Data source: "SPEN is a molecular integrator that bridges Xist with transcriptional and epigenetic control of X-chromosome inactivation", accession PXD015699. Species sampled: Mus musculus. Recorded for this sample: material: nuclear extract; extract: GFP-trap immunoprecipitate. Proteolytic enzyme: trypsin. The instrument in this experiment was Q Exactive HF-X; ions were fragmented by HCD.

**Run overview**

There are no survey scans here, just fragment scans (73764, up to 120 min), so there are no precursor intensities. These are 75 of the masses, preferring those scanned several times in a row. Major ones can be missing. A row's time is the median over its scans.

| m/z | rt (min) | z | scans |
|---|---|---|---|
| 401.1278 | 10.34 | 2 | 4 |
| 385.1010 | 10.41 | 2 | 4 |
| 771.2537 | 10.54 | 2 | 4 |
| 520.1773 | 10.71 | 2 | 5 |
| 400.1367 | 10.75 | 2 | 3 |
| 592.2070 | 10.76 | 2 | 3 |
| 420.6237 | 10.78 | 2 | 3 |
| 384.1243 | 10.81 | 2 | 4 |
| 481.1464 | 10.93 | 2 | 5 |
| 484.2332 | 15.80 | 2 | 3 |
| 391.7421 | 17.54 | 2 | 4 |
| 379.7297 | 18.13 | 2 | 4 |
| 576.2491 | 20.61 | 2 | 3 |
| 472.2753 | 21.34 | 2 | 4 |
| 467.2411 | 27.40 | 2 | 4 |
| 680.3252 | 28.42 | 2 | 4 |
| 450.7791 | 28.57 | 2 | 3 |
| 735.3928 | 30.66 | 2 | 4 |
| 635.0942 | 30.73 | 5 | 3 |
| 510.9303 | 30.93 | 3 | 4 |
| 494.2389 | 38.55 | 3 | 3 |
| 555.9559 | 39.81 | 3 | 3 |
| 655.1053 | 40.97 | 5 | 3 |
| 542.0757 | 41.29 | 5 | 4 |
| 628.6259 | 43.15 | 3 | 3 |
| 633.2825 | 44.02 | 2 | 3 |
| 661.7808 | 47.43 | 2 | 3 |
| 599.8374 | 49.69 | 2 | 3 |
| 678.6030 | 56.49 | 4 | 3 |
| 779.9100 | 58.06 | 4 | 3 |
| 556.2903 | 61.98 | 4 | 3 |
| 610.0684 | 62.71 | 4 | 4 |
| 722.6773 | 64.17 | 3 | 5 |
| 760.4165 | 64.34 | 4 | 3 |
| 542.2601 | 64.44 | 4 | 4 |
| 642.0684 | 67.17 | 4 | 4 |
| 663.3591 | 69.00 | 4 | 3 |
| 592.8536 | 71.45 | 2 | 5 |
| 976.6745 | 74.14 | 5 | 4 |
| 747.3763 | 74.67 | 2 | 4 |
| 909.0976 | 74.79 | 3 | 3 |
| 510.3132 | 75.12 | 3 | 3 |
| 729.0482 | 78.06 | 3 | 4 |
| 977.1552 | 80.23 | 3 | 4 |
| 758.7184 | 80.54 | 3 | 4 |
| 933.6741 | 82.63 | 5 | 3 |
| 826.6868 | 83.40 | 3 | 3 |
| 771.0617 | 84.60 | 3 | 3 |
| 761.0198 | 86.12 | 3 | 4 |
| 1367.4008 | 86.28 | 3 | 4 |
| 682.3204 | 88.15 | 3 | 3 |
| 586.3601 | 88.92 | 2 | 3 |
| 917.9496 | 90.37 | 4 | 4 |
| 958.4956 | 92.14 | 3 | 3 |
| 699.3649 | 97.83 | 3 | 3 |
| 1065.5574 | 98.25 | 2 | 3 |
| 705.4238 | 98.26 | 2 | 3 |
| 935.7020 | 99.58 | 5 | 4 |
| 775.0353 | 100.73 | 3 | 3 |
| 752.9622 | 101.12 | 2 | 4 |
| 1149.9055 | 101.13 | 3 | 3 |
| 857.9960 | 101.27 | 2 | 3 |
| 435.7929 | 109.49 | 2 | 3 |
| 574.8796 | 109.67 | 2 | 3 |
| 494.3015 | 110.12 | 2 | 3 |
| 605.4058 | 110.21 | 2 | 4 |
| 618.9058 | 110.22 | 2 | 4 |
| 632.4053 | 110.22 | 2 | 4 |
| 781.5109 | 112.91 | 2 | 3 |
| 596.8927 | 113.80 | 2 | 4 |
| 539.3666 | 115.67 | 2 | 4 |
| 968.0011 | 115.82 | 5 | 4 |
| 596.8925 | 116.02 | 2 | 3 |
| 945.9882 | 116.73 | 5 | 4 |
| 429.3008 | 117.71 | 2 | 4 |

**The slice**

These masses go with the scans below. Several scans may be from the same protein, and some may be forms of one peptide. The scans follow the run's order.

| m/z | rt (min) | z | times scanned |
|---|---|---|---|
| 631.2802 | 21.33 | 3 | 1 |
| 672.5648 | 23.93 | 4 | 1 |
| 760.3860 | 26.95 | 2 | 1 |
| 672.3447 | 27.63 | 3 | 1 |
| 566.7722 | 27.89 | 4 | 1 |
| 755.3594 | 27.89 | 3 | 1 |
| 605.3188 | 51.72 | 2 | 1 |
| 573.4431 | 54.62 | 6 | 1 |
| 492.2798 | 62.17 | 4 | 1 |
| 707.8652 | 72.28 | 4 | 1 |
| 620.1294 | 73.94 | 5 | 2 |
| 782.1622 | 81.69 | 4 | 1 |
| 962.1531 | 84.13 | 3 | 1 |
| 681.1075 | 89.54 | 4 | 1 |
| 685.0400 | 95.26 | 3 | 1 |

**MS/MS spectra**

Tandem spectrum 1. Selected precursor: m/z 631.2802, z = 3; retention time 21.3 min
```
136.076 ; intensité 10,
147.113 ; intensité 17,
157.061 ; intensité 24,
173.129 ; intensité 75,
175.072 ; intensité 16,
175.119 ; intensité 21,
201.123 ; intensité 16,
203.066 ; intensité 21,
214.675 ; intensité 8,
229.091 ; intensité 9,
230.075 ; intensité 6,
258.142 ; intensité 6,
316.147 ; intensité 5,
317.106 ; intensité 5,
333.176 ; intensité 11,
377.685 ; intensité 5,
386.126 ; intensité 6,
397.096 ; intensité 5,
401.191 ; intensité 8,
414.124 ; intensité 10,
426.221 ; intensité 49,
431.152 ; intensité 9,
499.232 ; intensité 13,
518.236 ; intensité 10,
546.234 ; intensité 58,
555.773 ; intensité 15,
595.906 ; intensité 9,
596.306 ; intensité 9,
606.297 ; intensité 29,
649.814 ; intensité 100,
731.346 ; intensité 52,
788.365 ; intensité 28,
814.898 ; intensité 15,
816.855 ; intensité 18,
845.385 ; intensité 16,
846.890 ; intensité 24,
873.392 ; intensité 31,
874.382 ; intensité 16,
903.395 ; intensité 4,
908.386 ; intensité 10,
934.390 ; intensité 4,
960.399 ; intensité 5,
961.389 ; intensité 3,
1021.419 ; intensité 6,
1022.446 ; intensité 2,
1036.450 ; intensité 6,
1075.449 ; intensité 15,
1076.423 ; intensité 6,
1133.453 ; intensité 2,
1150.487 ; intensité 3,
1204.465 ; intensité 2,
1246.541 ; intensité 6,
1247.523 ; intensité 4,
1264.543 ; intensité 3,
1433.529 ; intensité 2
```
Assignments: 136.076 = Imm-Y; 175.072 = a(2); 175.119 = y(1); 203.066 = b(2); 229.091 = int NN; 230.075 = int DN; 317.106 = b(3); 377.685 = y(6)++; 414.124 = b(4)-NH3; 426.221 = y(3); 431.152 = b(4); 499.232 = y(8)++; 555.773 = y(9)++; 606.297 = y(10)++; 649.814 = y(11)++; 731.346 = y(12)++; 788.365 = y(13)++; 845.385 = y(14)++
ID: SDNNYSTLNERGDHNR
Confidence in the match: confident, 99%
Protein: a variant or close relative of Catenin delta-1 (Ctnnd1, P30999)

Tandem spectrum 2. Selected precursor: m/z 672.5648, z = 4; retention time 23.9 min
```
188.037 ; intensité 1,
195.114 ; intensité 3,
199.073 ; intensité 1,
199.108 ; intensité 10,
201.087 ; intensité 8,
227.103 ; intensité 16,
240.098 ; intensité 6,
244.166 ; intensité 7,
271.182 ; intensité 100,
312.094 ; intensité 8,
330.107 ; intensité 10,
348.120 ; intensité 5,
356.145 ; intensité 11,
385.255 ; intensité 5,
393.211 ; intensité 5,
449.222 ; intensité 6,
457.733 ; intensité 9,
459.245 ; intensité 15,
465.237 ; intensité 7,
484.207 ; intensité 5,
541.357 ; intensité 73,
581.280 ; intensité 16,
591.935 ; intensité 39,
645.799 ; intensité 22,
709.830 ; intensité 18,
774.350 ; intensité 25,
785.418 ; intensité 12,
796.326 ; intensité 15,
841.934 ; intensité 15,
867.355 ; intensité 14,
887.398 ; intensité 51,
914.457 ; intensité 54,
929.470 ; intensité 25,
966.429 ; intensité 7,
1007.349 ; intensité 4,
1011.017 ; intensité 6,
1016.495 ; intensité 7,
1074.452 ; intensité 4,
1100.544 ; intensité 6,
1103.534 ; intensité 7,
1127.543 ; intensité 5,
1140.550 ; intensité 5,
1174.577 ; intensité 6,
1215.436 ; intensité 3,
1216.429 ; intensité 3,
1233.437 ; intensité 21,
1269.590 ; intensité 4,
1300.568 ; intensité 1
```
Assignments: -
ID: no reliable match

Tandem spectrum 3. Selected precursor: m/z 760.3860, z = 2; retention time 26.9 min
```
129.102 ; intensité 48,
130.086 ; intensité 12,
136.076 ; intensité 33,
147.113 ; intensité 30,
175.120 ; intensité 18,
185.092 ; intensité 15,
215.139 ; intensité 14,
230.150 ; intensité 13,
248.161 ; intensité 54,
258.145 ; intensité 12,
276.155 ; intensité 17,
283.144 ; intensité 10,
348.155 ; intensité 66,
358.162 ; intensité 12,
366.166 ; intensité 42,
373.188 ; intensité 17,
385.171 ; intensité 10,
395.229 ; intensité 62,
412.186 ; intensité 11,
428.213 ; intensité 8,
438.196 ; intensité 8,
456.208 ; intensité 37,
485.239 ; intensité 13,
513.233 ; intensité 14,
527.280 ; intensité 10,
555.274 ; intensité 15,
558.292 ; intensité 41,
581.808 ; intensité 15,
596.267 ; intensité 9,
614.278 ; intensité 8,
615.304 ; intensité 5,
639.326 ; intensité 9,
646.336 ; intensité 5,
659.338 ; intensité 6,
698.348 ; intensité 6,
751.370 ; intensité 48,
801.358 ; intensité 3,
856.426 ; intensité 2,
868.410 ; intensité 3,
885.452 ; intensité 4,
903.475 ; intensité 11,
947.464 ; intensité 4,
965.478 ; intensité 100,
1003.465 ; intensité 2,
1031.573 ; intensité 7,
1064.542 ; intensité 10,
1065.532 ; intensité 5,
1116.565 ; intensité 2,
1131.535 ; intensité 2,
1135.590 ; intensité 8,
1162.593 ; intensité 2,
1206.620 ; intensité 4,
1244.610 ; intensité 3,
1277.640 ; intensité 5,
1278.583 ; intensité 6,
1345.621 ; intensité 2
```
Assignments: 129.102 = y(1)-H2O; 130.086 = y(1)-NH3; 147.113 = y(1); 215.139 = a(2); 258.145 = y(2)-H2O; 276.155 = y(2); 358.162 = b(3); 581.808 = y(9)++; 639.326 = y(10)++; 646.336 = y(5); 751.370 = prec-H2O++; 856.426 = b(7)-H2O; 885.452 = y(7)-H2O; 903.475 = y(7); 1003.465 = b(8); 1031.573 = y(8); 1116.565 = b(9); 1162.593 = y(9); 1244.610 = b(10); 1277.640 = y(10)
ID: ELDMKEKELQEK
Confidence in the match: confident, 99%
Protein: Structural maintenance of chromosomes protein 6 (Smc6, Q924W5)

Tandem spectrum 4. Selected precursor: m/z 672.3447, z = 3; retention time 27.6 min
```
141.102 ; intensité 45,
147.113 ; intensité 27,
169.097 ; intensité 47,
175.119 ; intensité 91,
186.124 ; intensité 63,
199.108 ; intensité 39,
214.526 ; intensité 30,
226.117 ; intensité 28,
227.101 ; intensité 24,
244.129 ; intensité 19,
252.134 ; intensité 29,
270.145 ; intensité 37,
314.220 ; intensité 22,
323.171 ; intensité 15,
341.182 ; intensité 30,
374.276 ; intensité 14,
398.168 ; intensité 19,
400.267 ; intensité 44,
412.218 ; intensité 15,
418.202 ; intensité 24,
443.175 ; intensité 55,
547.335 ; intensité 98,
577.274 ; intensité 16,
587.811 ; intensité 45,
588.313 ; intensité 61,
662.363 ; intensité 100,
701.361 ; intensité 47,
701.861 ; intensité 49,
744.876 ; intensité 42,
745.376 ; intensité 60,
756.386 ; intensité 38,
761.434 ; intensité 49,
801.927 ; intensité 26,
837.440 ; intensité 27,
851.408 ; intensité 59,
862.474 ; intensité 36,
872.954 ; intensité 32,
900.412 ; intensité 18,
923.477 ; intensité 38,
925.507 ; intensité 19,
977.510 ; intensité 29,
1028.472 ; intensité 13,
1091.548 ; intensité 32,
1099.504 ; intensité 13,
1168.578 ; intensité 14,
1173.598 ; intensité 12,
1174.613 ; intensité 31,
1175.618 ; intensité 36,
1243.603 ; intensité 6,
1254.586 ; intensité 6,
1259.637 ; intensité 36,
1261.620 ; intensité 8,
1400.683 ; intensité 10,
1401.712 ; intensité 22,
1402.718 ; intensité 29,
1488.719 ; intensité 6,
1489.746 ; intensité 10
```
Assignments: 169.097 = b(2)-NH3; 175.119 = y(1); 186.124 = b(2); 199.108 = int PT; 314.220 = b(3); 323.171 = y(5)-NH3++; 398.168 = int DPAN; 400.267 = y(3); 443.175 = int PTED; 547.335 = y(4); 577.274 = b(11)++; 662.363 = y(5); 756.386 = b(7); 761.434 = y(6); 851.408 = y(15)++; 862.474 = y(7); 977.510 = y(8); 1091.548 = y(9); 1254.586 = b(12); 1259.637 = y(11)
ID: GKKPTEDPANDTVDFPKR
Confidence in the match: confident, 99%
Protein: Catenin delta-1 (Ctnnd1, P30999)
Apparently also in the isolation window: APTAALSPEPQDSKEDVKK, charge 3, m/z 671.02; its peaks: 147.113 = y(1); 270.145 = b(3); 341.182 = b(4); 374.276 = y(3); 412.218 = b(5)

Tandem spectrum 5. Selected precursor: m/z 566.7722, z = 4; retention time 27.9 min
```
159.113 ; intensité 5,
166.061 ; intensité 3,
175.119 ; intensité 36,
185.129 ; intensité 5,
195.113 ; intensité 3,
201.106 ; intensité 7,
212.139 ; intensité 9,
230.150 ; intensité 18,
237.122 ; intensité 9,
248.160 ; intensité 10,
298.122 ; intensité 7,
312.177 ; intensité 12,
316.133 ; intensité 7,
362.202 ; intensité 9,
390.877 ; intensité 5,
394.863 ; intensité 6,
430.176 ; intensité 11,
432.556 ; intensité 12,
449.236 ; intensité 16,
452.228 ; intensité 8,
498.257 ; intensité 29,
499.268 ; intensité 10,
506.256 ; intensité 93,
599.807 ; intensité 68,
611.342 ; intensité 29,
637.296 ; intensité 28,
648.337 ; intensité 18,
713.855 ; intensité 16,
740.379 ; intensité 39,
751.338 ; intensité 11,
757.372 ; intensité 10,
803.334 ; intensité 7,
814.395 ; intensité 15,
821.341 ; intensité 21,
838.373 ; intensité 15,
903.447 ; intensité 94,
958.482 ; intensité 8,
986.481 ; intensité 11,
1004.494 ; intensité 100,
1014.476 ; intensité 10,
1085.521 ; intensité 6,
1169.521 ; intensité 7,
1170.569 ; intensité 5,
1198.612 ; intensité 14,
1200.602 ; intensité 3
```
Assignments: 230.150 = y(2)-H2O; 248.160 = y(2); 298.122 = int PMS-H2O; 316.133 = int PMS; 362.202 = y(3); 430.176 = int PMSN; 432.556 = b(11)+++; 449.236 = y(4); 506.256 = y(5); 599.807 = b(10)++; 637.296 = y(6); 648.337 = b(11)++; 713.855 = b(12)++; 751.338 = y(7); 757.372 = b(13)++; 814.395 = b(14)++; 821.341 = y(8)-NH3; 838.373 = y(8); 1085.521 = b(9); 1198.612 = b(10)
ID: SDKKPDREEIPMSNMGSNTK
Confidence in the match: confident, 99%
Protein: Catenin delta-1 (Ctnnd1, P30999)

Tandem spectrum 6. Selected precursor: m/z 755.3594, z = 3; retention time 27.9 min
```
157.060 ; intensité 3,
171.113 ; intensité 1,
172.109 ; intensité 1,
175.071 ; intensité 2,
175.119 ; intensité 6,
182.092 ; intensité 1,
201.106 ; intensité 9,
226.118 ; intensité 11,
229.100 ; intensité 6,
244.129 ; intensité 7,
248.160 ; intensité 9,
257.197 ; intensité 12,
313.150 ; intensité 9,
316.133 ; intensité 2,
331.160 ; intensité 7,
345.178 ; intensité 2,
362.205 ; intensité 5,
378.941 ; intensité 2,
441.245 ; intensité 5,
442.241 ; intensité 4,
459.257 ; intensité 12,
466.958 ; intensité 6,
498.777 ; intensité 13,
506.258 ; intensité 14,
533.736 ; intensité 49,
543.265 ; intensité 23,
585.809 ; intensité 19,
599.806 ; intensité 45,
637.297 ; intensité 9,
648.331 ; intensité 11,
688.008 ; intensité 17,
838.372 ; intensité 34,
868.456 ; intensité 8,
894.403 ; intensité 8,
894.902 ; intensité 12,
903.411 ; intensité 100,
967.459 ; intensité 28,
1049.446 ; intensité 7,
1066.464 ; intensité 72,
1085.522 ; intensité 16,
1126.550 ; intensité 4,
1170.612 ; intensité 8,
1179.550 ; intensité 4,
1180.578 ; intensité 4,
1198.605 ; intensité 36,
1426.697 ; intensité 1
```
The same neutral mass as scan 5, in a different charge state and at about the same time. Recurring here: scan 5's b(10), b(10)++, b(11)++, y(2), y(3), y(5), y(6) and y(8).
Assignments: 175.071 = a(2); 201.106 = int PM-CO; 229.100 = int PM; 244.129 = int DK; 248.160 = y(2); 257.197 = int KK; 313.150 = b(3)-H2O; 316.133 = int PMS; 331.160 = b(3); 345.178 = y(3)-NH3; 362.205 = y(3); 441.245 = b(4)-H2O; 459.257 = b(4); 506.258 = y(5); 533.736 = y(10)++; 543.265 = b(9)++; 599.806 = b(10)++; 637.297 = y(6); 648.331 = b(11)++; 688.008 = y(18)+++; 838.372 = y(8); 894.403 = y(16)-H2O++; 894.902 = y(16)-NH3++; 903.411 = y(16)++; 967.459 = y(17)++; 1049.446 = y(10)-NH3; 1066.464 = y(10); 1085.522 = b(9); 1170.612 = a(10); 1179.550 = y(11); 1198.605 = b(10); 1426.697 = b(12)
ID: SDKKPDREEIPMSNMGSNTK
Confidence in the match: confident, 99%
Protein: Catenin delta-1 (Ctnnd1, P30999)

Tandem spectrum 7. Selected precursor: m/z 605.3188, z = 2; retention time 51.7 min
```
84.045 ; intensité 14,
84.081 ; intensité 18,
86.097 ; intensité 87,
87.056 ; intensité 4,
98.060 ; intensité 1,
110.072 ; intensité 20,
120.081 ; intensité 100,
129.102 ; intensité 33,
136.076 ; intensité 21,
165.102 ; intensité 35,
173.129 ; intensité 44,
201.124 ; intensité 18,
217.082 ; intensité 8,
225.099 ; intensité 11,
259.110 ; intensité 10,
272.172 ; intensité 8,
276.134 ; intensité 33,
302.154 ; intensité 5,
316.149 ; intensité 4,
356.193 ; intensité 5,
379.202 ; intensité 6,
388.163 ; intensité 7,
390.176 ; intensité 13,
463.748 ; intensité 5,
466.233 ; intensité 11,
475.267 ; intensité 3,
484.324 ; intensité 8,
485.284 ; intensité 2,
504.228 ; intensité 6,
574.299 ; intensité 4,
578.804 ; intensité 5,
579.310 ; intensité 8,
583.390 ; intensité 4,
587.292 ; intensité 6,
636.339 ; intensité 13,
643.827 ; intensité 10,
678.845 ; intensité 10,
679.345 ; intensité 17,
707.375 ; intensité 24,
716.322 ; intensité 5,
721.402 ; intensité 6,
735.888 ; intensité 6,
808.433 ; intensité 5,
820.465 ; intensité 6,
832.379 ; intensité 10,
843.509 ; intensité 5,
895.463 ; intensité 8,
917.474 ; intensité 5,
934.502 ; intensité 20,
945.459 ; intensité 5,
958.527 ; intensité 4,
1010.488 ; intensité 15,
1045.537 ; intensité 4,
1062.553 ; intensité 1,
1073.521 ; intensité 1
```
Assignments: 84.045 = Imm-Q-NH3; 84.081 = Imm-K-NH3; 86.097 = Imm-L/I; 87.056 = Imm-N; 120.081 = Imm-F; 129.102 = y(1)-H2O; 259.110 = b(2)-NH3; 276.134 = b(2); 356.193 = int QNI; 379.202 = y(3); 390.176 = b(3); 466.233 = y(4); 574.299 = b(5); 636.339 = y(6); 707.375 = y(7); 820.465 = y(8); 917.474 = y(9)-NH3; 934.502 = y(9); 1045.537 = y(10)-NH3; 1062.553 = y(10)
ID: FQNIAGLSTMK
Confidence in the match: confident, 99%
Protein: Structural maintenance of chromosomes protein 6 (Smc6, Q924W5)
Apparently also in the isolation window: SLDSSAFQISR, charge 2, m/z 605.81; its peaks: 201.124 = b(2); 316.149 = b(3); 721.402 = y(6); 808.433 = y(7); 895.463 = y(8); 1010.488 = y(9)

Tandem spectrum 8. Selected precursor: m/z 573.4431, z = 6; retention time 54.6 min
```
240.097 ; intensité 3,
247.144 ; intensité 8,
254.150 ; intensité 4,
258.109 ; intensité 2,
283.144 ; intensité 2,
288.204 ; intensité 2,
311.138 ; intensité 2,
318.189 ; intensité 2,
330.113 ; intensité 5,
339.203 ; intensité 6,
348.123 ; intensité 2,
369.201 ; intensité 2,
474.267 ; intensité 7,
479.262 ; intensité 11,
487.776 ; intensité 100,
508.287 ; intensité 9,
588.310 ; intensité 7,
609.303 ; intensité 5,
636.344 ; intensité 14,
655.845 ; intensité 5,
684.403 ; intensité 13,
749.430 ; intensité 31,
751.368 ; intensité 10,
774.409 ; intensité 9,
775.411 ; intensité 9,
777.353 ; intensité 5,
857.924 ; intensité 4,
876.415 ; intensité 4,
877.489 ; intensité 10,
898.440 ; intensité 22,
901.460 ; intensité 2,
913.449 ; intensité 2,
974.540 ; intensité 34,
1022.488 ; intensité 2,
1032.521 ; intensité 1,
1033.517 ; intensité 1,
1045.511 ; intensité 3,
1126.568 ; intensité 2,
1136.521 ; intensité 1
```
Assignments: 369.201 = y(3); 655.845 = y(11)++; 857.924 = y(14)++; 913.449 = y(15)-NH3++; 1022.488 = b(9); 1126.568 = y(9); 1136.521 = b(10)
ID: ALQDQEHTVNQEAEQFEQAIEKDKQEHGR
Confidence in the match: possible, 60%
Protein: Structural maintenance of chromosomes protein 6 (Smc6, Q924W5), if the peptide is right

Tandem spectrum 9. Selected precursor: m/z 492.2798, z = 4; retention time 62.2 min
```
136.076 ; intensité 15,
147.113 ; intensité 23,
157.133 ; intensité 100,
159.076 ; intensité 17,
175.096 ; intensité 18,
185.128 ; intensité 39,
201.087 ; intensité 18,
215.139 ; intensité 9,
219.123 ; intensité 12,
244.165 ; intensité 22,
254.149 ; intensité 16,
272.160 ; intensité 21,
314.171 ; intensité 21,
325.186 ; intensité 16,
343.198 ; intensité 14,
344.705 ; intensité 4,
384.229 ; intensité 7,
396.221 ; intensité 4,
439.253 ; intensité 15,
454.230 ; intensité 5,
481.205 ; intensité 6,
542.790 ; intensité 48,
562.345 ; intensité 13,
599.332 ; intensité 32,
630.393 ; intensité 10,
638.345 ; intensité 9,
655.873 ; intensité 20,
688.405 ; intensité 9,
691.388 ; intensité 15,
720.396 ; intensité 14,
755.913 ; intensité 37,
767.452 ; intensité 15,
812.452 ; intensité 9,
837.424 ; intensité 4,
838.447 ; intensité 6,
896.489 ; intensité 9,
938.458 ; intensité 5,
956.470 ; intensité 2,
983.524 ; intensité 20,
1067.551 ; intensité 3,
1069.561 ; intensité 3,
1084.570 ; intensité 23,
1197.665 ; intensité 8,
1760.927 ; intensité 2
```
Assignments: 147.113 = y(1); 157.133 = a(2); 159.076 = int SA; 185.128 = b(2); 201.087 = int AE; 215.139 = int LT; 244.165 = a(3); 254.149 = b(3)-H2O; 272.160 = b(3); 314.171 = int IAE; 325.186 = b(4)-H2O; 343.198 = b(4); 384.229 = y(6)++; 542.790 = y(9)++; 599.332 = y(10)++; 630.393 = y(5); 638.345 = b(7)-H2O; 655.873 = y(11)++; 720.396 = y(12)++; 755.913 = y(13)++; 767.452 = y(6); 812.452 = y(14)++; 896.489 = y(7); 983.524 = y(8); 1067.551 = y(9)-NH3; 1084.570 = y(9); 1197.665 = y(10)
ID: ALSAIAELLTSEHERVVK
Confidence in the match: confident, 99%
Protein: Catenin delta-1 (Ctnnd1, P30999)

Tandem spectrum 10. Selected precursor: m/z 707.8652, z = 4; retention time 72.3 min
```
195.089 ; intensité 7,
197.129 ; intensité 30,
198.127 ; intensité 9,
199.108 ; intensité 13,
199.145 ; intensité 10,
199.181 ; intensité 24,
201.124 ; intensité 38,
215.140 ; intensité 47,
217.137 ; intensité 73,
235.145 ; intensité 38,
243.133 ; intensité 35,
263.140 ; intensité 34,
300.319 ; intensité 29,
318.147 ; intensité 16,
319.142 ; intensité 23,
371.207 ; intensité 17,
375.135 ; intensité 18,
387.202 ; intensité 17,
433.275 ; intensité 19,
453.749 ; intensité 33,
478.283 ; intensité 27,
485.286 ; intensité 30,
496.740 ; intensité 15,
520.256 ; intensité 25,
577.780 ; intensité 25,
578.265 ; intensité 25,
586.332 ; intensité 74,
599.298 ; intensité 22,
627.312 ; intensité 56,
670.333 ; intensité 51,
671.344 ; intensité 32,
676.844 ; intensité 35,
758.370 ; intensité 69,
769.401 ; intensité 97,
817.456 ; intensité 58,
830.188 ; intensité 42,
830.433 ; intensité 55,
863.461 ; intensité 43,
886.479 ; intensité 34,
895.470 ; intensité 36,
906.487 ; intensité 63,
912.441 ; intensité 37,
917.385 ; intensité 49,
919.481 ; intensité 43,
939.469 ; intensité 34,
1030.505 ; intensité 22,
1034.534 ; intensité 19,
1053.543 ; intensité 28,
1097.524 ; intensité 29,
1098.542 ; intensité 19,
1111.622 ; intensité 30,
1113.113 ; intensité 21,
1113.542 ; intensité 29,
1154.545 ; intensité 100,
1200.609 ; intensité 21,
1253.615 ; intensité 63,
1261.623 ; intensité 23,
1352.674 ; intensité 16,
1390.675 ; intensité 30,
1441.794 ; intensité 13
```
Assignments: 319.142 = int GNF; 433.275 = y(4); 577.780 = y(11)++; 599.298 = b(5); 627.312 = y(12)++; 670.333 = b(6); 676.844 = y(13)++; 758.370 = y(14)++; 769.401 = b(7); 886.479 = b(17)-NH3++; 912.441 = y(8); 1053.543 = b(10); 1097.524 = y(10); 1154.545 = y(11); 1200.609 = b(11); 1253.615 = y(12); 1352.674 = y(13)
ID: YQHGIAVIGNFLYVVGGQSNYDTKGK
Confidence in the match: probable, 90%
Protein: Kelch-like protein 13 (Klhl13, Q80TF4) (or a close relative)

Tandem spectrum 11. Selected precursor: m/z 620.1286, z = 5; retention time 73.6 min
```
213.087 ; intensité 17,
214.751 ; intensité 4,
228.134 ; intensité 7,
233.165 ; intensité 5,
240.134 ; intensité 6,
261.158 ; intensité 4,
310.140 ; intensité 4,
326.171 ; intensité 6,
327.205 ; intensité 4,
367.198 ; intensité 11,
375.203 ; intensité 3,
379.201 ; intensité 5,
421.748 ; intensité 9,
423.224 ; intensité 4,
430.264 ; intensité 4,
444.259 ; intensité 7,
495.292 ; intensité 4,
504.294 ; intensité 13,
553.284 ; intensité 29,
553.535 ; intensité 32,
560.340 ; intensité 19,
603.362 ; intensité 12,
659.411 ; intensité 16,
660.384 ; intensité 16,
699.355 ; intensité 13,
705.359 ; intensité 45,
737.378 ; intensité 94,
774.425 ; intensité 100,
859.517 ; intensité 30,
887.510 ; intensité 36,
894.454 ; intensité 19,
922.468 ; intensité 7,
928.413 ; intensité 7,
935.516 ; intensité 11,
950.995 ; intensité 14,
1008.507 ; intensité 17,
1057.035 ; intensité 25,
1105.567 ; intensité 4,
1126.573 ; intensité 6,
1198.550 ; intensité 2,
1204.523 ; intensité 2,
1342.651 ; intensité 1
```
Assignments: -
ID: no confident match

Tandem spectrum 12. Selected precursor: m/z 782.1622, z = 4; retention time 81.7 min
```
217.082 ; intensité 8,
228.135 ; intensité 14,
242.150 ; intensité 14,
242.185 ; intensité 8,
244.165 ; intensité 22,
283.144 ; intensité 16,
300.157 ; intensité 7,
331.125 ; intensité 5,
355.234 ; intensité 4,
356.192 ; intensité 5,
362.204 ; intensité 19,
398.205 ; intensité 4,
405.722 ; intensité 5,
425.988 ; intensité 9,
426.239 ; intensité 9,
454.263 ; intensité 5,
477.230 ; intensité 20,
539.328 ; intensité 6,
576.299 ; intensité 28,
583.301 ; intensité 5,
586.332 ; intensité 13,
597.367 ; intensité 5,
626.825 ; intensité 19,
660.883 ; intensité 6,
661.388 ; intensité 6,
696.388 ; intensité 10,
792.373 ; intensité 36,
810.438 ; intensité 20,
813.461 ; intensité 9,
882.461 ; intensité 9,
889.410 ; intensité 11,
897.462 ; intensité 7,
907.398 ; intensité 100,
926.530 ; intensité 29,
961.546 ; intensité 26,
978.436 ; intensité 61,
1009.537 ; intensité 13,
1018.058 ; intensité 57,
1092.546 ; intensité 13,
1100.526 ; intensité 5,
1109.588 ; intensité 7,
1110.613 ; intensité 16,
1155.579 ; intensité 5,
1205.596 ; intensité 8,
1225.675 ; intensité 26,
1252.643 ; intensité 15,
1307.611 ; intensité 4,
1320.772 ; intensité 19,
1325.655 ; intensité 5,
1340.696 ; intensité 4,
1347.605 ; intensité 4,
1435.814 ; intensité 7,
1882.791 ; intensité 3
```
Assignments: 217.082 = int SE; 228.135 = int IN; 242.150 = int QL; 242.185 = b(2); 300.157 = int LAD; 331.125 = int DSQ; 356.192 = int INQ; 362.204 = y(3); 454.263 = int DPLK; 477.230 = y(4); 576.299 = y(5); 597.367 = b(5); 696.388 = int PLKDEL; 792.373 = y(7); 907.398 = y(8); 926.530 = b(8); 978.436 = y(9); 1009.537 = b(18)-NH3++; 1018.058 = b(18)++; 1225.675 = b(11); 1435.814 = b(13)
ID: LKINQLSELADPLKDELNLADSEVDSQK
Confidence in the match: probable, 90%
Protein: Structural maintenance of chromosomes protein 6 (Smc6, Q924W5)

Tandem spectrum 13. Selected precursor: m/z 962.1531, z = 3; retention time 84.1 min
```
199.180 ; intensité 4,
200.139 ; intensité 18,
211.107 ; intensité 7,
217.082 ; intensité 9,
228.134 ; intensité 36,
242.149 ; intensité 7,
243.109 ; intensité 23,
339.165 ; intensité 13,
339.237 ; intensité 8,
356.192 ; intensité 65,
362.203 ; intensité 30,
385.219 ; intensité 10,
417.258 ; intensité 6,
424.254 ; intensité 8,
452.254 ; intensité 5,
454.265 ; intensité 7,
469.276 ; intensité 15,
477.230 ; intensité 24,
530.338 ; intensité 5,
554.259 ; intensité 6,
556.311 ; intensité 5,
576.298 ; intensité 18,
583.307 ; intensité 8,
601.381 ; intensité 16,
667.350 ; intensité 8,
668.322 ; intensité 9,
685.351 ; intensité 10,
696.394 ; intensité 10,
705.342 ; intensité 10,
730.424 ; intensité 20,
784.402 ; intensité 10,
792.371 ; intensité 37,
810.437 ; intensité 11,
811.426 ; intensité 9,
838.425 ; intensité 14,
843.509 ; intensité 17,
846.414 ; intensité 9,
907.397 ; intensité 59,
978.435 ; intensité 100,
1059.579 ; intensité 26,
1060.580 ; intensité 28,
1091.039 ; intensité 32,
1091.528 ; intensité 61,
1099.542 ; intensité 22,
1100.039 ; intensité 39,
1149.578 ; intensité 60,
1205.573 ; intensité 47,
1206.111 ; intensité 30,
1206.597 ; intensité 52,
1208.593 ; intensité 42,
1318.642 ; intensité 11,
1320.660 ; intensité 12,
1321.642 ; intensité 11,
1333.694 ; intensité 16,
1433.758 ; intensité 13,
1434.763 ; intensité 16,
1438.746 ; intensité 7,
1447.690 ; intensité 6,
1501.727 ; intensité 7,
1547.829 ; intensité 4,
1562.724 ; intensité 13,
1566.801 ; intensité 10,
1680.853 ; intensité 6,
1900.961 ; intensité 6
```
Compared with scan 12, this peptide measures about 241.18 Da lighter. Recurring here: that scan's y(3), y(4), y(5), y(7), y(8) and y(9). Moved by the same mass: scan 12's b(5) to 356.192 (b(3) here), b(8) to 685.351 (b(6) here).
Assignments: 200.139 = a(2); 211.107 = b(2)-NH3; 217.082 = int SE; 228.134 = b(2); 242.149 = int QL; 243.109 = int NQ; 339.165 = b(3)-NH3; 339.237 = int PLK; 356.192 = b(3); 362.203 = y(3); 452.254 = b(4)-NH3; 454.265 = int DPLK; 469.276 = b(4); 477.230 = y(4); 556.311 = b(5); 576.298 = y(5); 583.307 = int PLKDE; 668.322 = b(6)-NH3; 685.351 = b(6); 696.394 = int PLKDEL; 705.342 = y(6); 792.371 = y(7); 907.397 = y(8); 978.435 = y(9); 1091.528 = y(10); 1205.573 = y(11); 1208.593 = y(22)++; 1318.642 = y(12); 1320.660 = y(24)-NH3++; 1447.690 = y(13); 1562.724 = y(14); 1566.801 = b(14); 1900.961 = y(17)
ID: INQLSELADPLKDELNLADSEVDSQK
Confidence in the match: confident, 99%
Protein: Structural maintenance of chromosomes protein 6 (Smc6, Q924W5)

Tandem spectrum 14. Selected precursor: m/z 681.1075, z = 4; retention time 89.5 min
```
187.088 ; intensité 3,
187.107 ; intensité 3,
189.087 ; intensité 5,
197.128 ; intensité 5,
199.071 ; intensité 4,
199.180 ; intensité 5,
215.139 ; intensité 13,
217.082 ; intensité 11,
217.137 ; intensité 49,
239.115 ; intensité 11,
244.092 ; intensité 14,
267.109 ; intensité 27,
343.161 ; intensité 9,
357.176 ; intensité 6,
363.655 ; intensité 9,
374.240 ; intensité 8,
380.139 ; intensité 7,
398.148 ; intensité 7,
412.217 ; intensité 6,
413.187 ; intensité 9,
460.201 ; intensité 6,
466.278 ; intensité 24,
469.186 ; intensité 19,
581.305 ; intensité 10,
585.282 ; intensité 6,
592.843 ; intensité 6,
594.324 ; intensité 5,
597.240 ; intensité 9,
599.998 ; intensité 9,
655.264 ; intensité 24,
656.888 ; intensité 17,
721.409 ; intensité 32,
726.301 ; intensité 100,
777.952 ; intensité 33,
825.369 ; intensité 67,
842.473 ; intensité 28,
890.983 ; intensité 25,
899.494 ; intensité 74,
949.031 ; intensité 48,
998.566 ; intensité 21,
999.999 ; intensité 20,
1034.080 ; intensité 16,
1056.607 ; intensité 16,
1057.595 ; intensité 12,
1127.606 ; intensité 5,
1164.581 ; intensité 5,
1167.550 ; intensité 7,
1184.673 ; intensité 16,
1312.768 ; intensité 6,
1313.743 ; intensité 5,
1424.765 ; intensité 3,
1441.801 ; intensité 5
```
Assignments: 239.115 = a(2); 244.092 = int NE; 267.109 = b(2); 343.161 = int VNE; 357.176 = int NEI; 363.655 = b(6)++; 374.240 = y(3); 380.139 = b(3)-H2O; 398.148 = b(3); 413.187 = b(7)++; 460.201 = int MAWA; 469.186 = b(4); 592.843 = y(10)++; 599.998 = y(15)+++; 655.264 = b(5); 656.888 = y(11)++; 721.409 = y(12)++; 726.301 = b(6); 777.952 = y(13)++; 825.369 = b(7); 842.473 = y(14)++; 890.983 = y(15)-NH3++; 899.494 = y(15)++; 949.031 = y(16)++; 998.566 = y(17)++; 1034.080 = y(18)++; 1056.607 = y(9); 1184.673 = y(10); 1312.768 = y(11); 1441.801 = y(12)
ID: HEMAWAVVNEIEKQLNAIRDNIK
Confidence in the match: confident, 99%
Protein: Structural maintenance of chromosomes protein 6 (Smc6, Q924W5)

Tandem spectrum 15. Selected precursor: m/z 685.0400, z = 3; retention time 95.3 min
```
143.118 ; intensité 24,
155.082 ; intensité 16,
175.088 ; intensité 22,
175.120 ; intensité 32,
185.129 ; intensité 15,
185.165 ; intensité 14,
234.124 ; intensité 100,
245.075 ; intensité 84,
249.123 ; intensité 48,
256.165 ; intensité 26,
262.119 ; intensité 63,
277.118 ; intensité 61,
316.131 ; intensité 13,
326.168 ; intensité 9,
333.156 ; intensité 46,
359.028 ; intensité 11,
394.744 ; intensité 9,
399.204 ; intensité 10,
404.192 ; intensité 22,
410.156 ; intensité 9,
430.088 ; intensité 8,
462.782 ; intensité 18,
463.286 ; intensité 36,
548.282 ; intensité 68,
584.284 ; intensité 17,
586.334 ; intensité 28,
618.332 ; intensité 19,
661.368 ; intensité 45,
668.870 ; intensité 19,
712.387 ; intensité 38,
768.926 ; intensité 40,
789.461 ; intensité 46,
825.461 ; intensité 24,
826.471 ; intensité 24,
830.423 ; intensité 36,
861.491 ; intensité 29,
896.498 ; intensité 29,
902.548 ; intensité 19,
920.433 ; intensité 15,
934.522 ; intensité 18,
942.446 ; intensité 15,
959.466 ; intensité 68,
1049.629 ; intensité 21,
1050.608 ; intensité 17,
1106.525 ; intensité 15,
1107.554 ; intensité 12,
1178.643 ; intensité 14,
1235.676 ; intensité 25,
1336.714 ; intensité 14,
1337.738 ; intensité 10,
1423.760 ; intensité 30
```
Assignments: 175.120 = y(1); 185.129 = int AL; 234.124 = a(2); 249.123 = int EF-CO; 256.165 = int AAL; 262.119 = b(2); 277.118 = int EF; 316.131 = b(3)-NH3; 333.156 = b(3); 404.192 = b(4); 548.282 = y(4); 618.332 = y(10)++; 661.368 = y(5); 668.870 = y(11)++; 712.387 = y(12)++; 768.926 = y(13)++; 789.461 = y(6); 825.461 = y(14)++; 896.498 = y(16)++; 902.548 = y(7); 1049.629 = y(8); 1178.643 = y(9); 1235.676 = y(10); 1336.714 = y(11); 1423.760 = y(12)
ID: NFAALLSTGEFLKLPFER
Confidence in the match: confident, 99%
Protein: Kelch-like protein 13 (Klhl13, Q80TF4)

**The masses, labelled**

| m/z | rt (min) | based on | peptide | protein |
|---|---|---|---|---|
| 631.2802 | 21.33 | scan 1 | SDNNYSTLNERGDHNR | a variant or close relative of Ctnnd1 |
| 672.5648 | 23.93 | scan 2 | no label | - |
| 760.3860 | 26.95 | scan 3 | ELDMKEKELQEK | Smc6 |
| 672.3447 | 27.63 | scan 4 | GKKPTEDPANDTVDFPKR | Ctnnd1 |
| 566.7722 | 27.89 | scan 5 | SDKKPDREEIPMSNMGSNTK | Ctnnd1 |
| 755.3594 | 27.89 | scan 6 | SDKKPDREEIPMSNMGSNTK | Ctnnd1 |
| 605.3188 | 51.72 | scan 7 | FQNIAGLSTMK | Smc6 |
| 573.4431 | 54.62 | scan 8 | ALQDQEHTVNQEAEQFEQAIEKDKQEHGR (uncertain) | Smc6, if the peptide is right |
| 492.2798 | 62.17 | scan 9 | ALSAIAELLTSEHERVVK | Ctnnd1 |
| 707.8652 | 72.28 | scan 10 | YQHGIAVIGNFLYVVGGQSNYDTKGK | Klhl13 (or a close relative) |
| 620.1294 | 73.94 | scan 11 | no label | - |
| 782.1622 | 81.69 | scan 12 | LKINQLSELADPLKDELNLADSEVDSQK | Smc6 |
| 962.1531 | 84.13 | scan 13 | INQLSELADPLKDELNLADSEVDSQK | Smc6 |
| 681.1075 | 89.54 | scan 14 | HEMAWAVVNEIEKQLNAIRDNIK | Smc6 |
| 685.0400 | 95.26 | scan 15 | NFAALLSTGEFLKLPFER | Klhl13 |

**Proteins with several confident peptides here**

- Scans 1, 4, 5, 6 and 9: 4 peptides of Catenin delta-1 (Ctnnd1, P30999) or of its close relatives.
- Scans 3, 7, 12, 13 and 14: 5 peptides of Structural maintenance of chromosomes protein 6 (Smc6, Q924W5). These scans cover residues 264-274, 282-304, 791-818 and 841-852 of its 1097 residues. Scan 8 may belong here too.
- Scans 10 and 15: 2 peptides of Kelch-like protein 13 (Klhl13, Q80TF4). These scans cover residues 221-238 and 379-404 of its 654 residues. 1 of the peptides could also come from a close relative.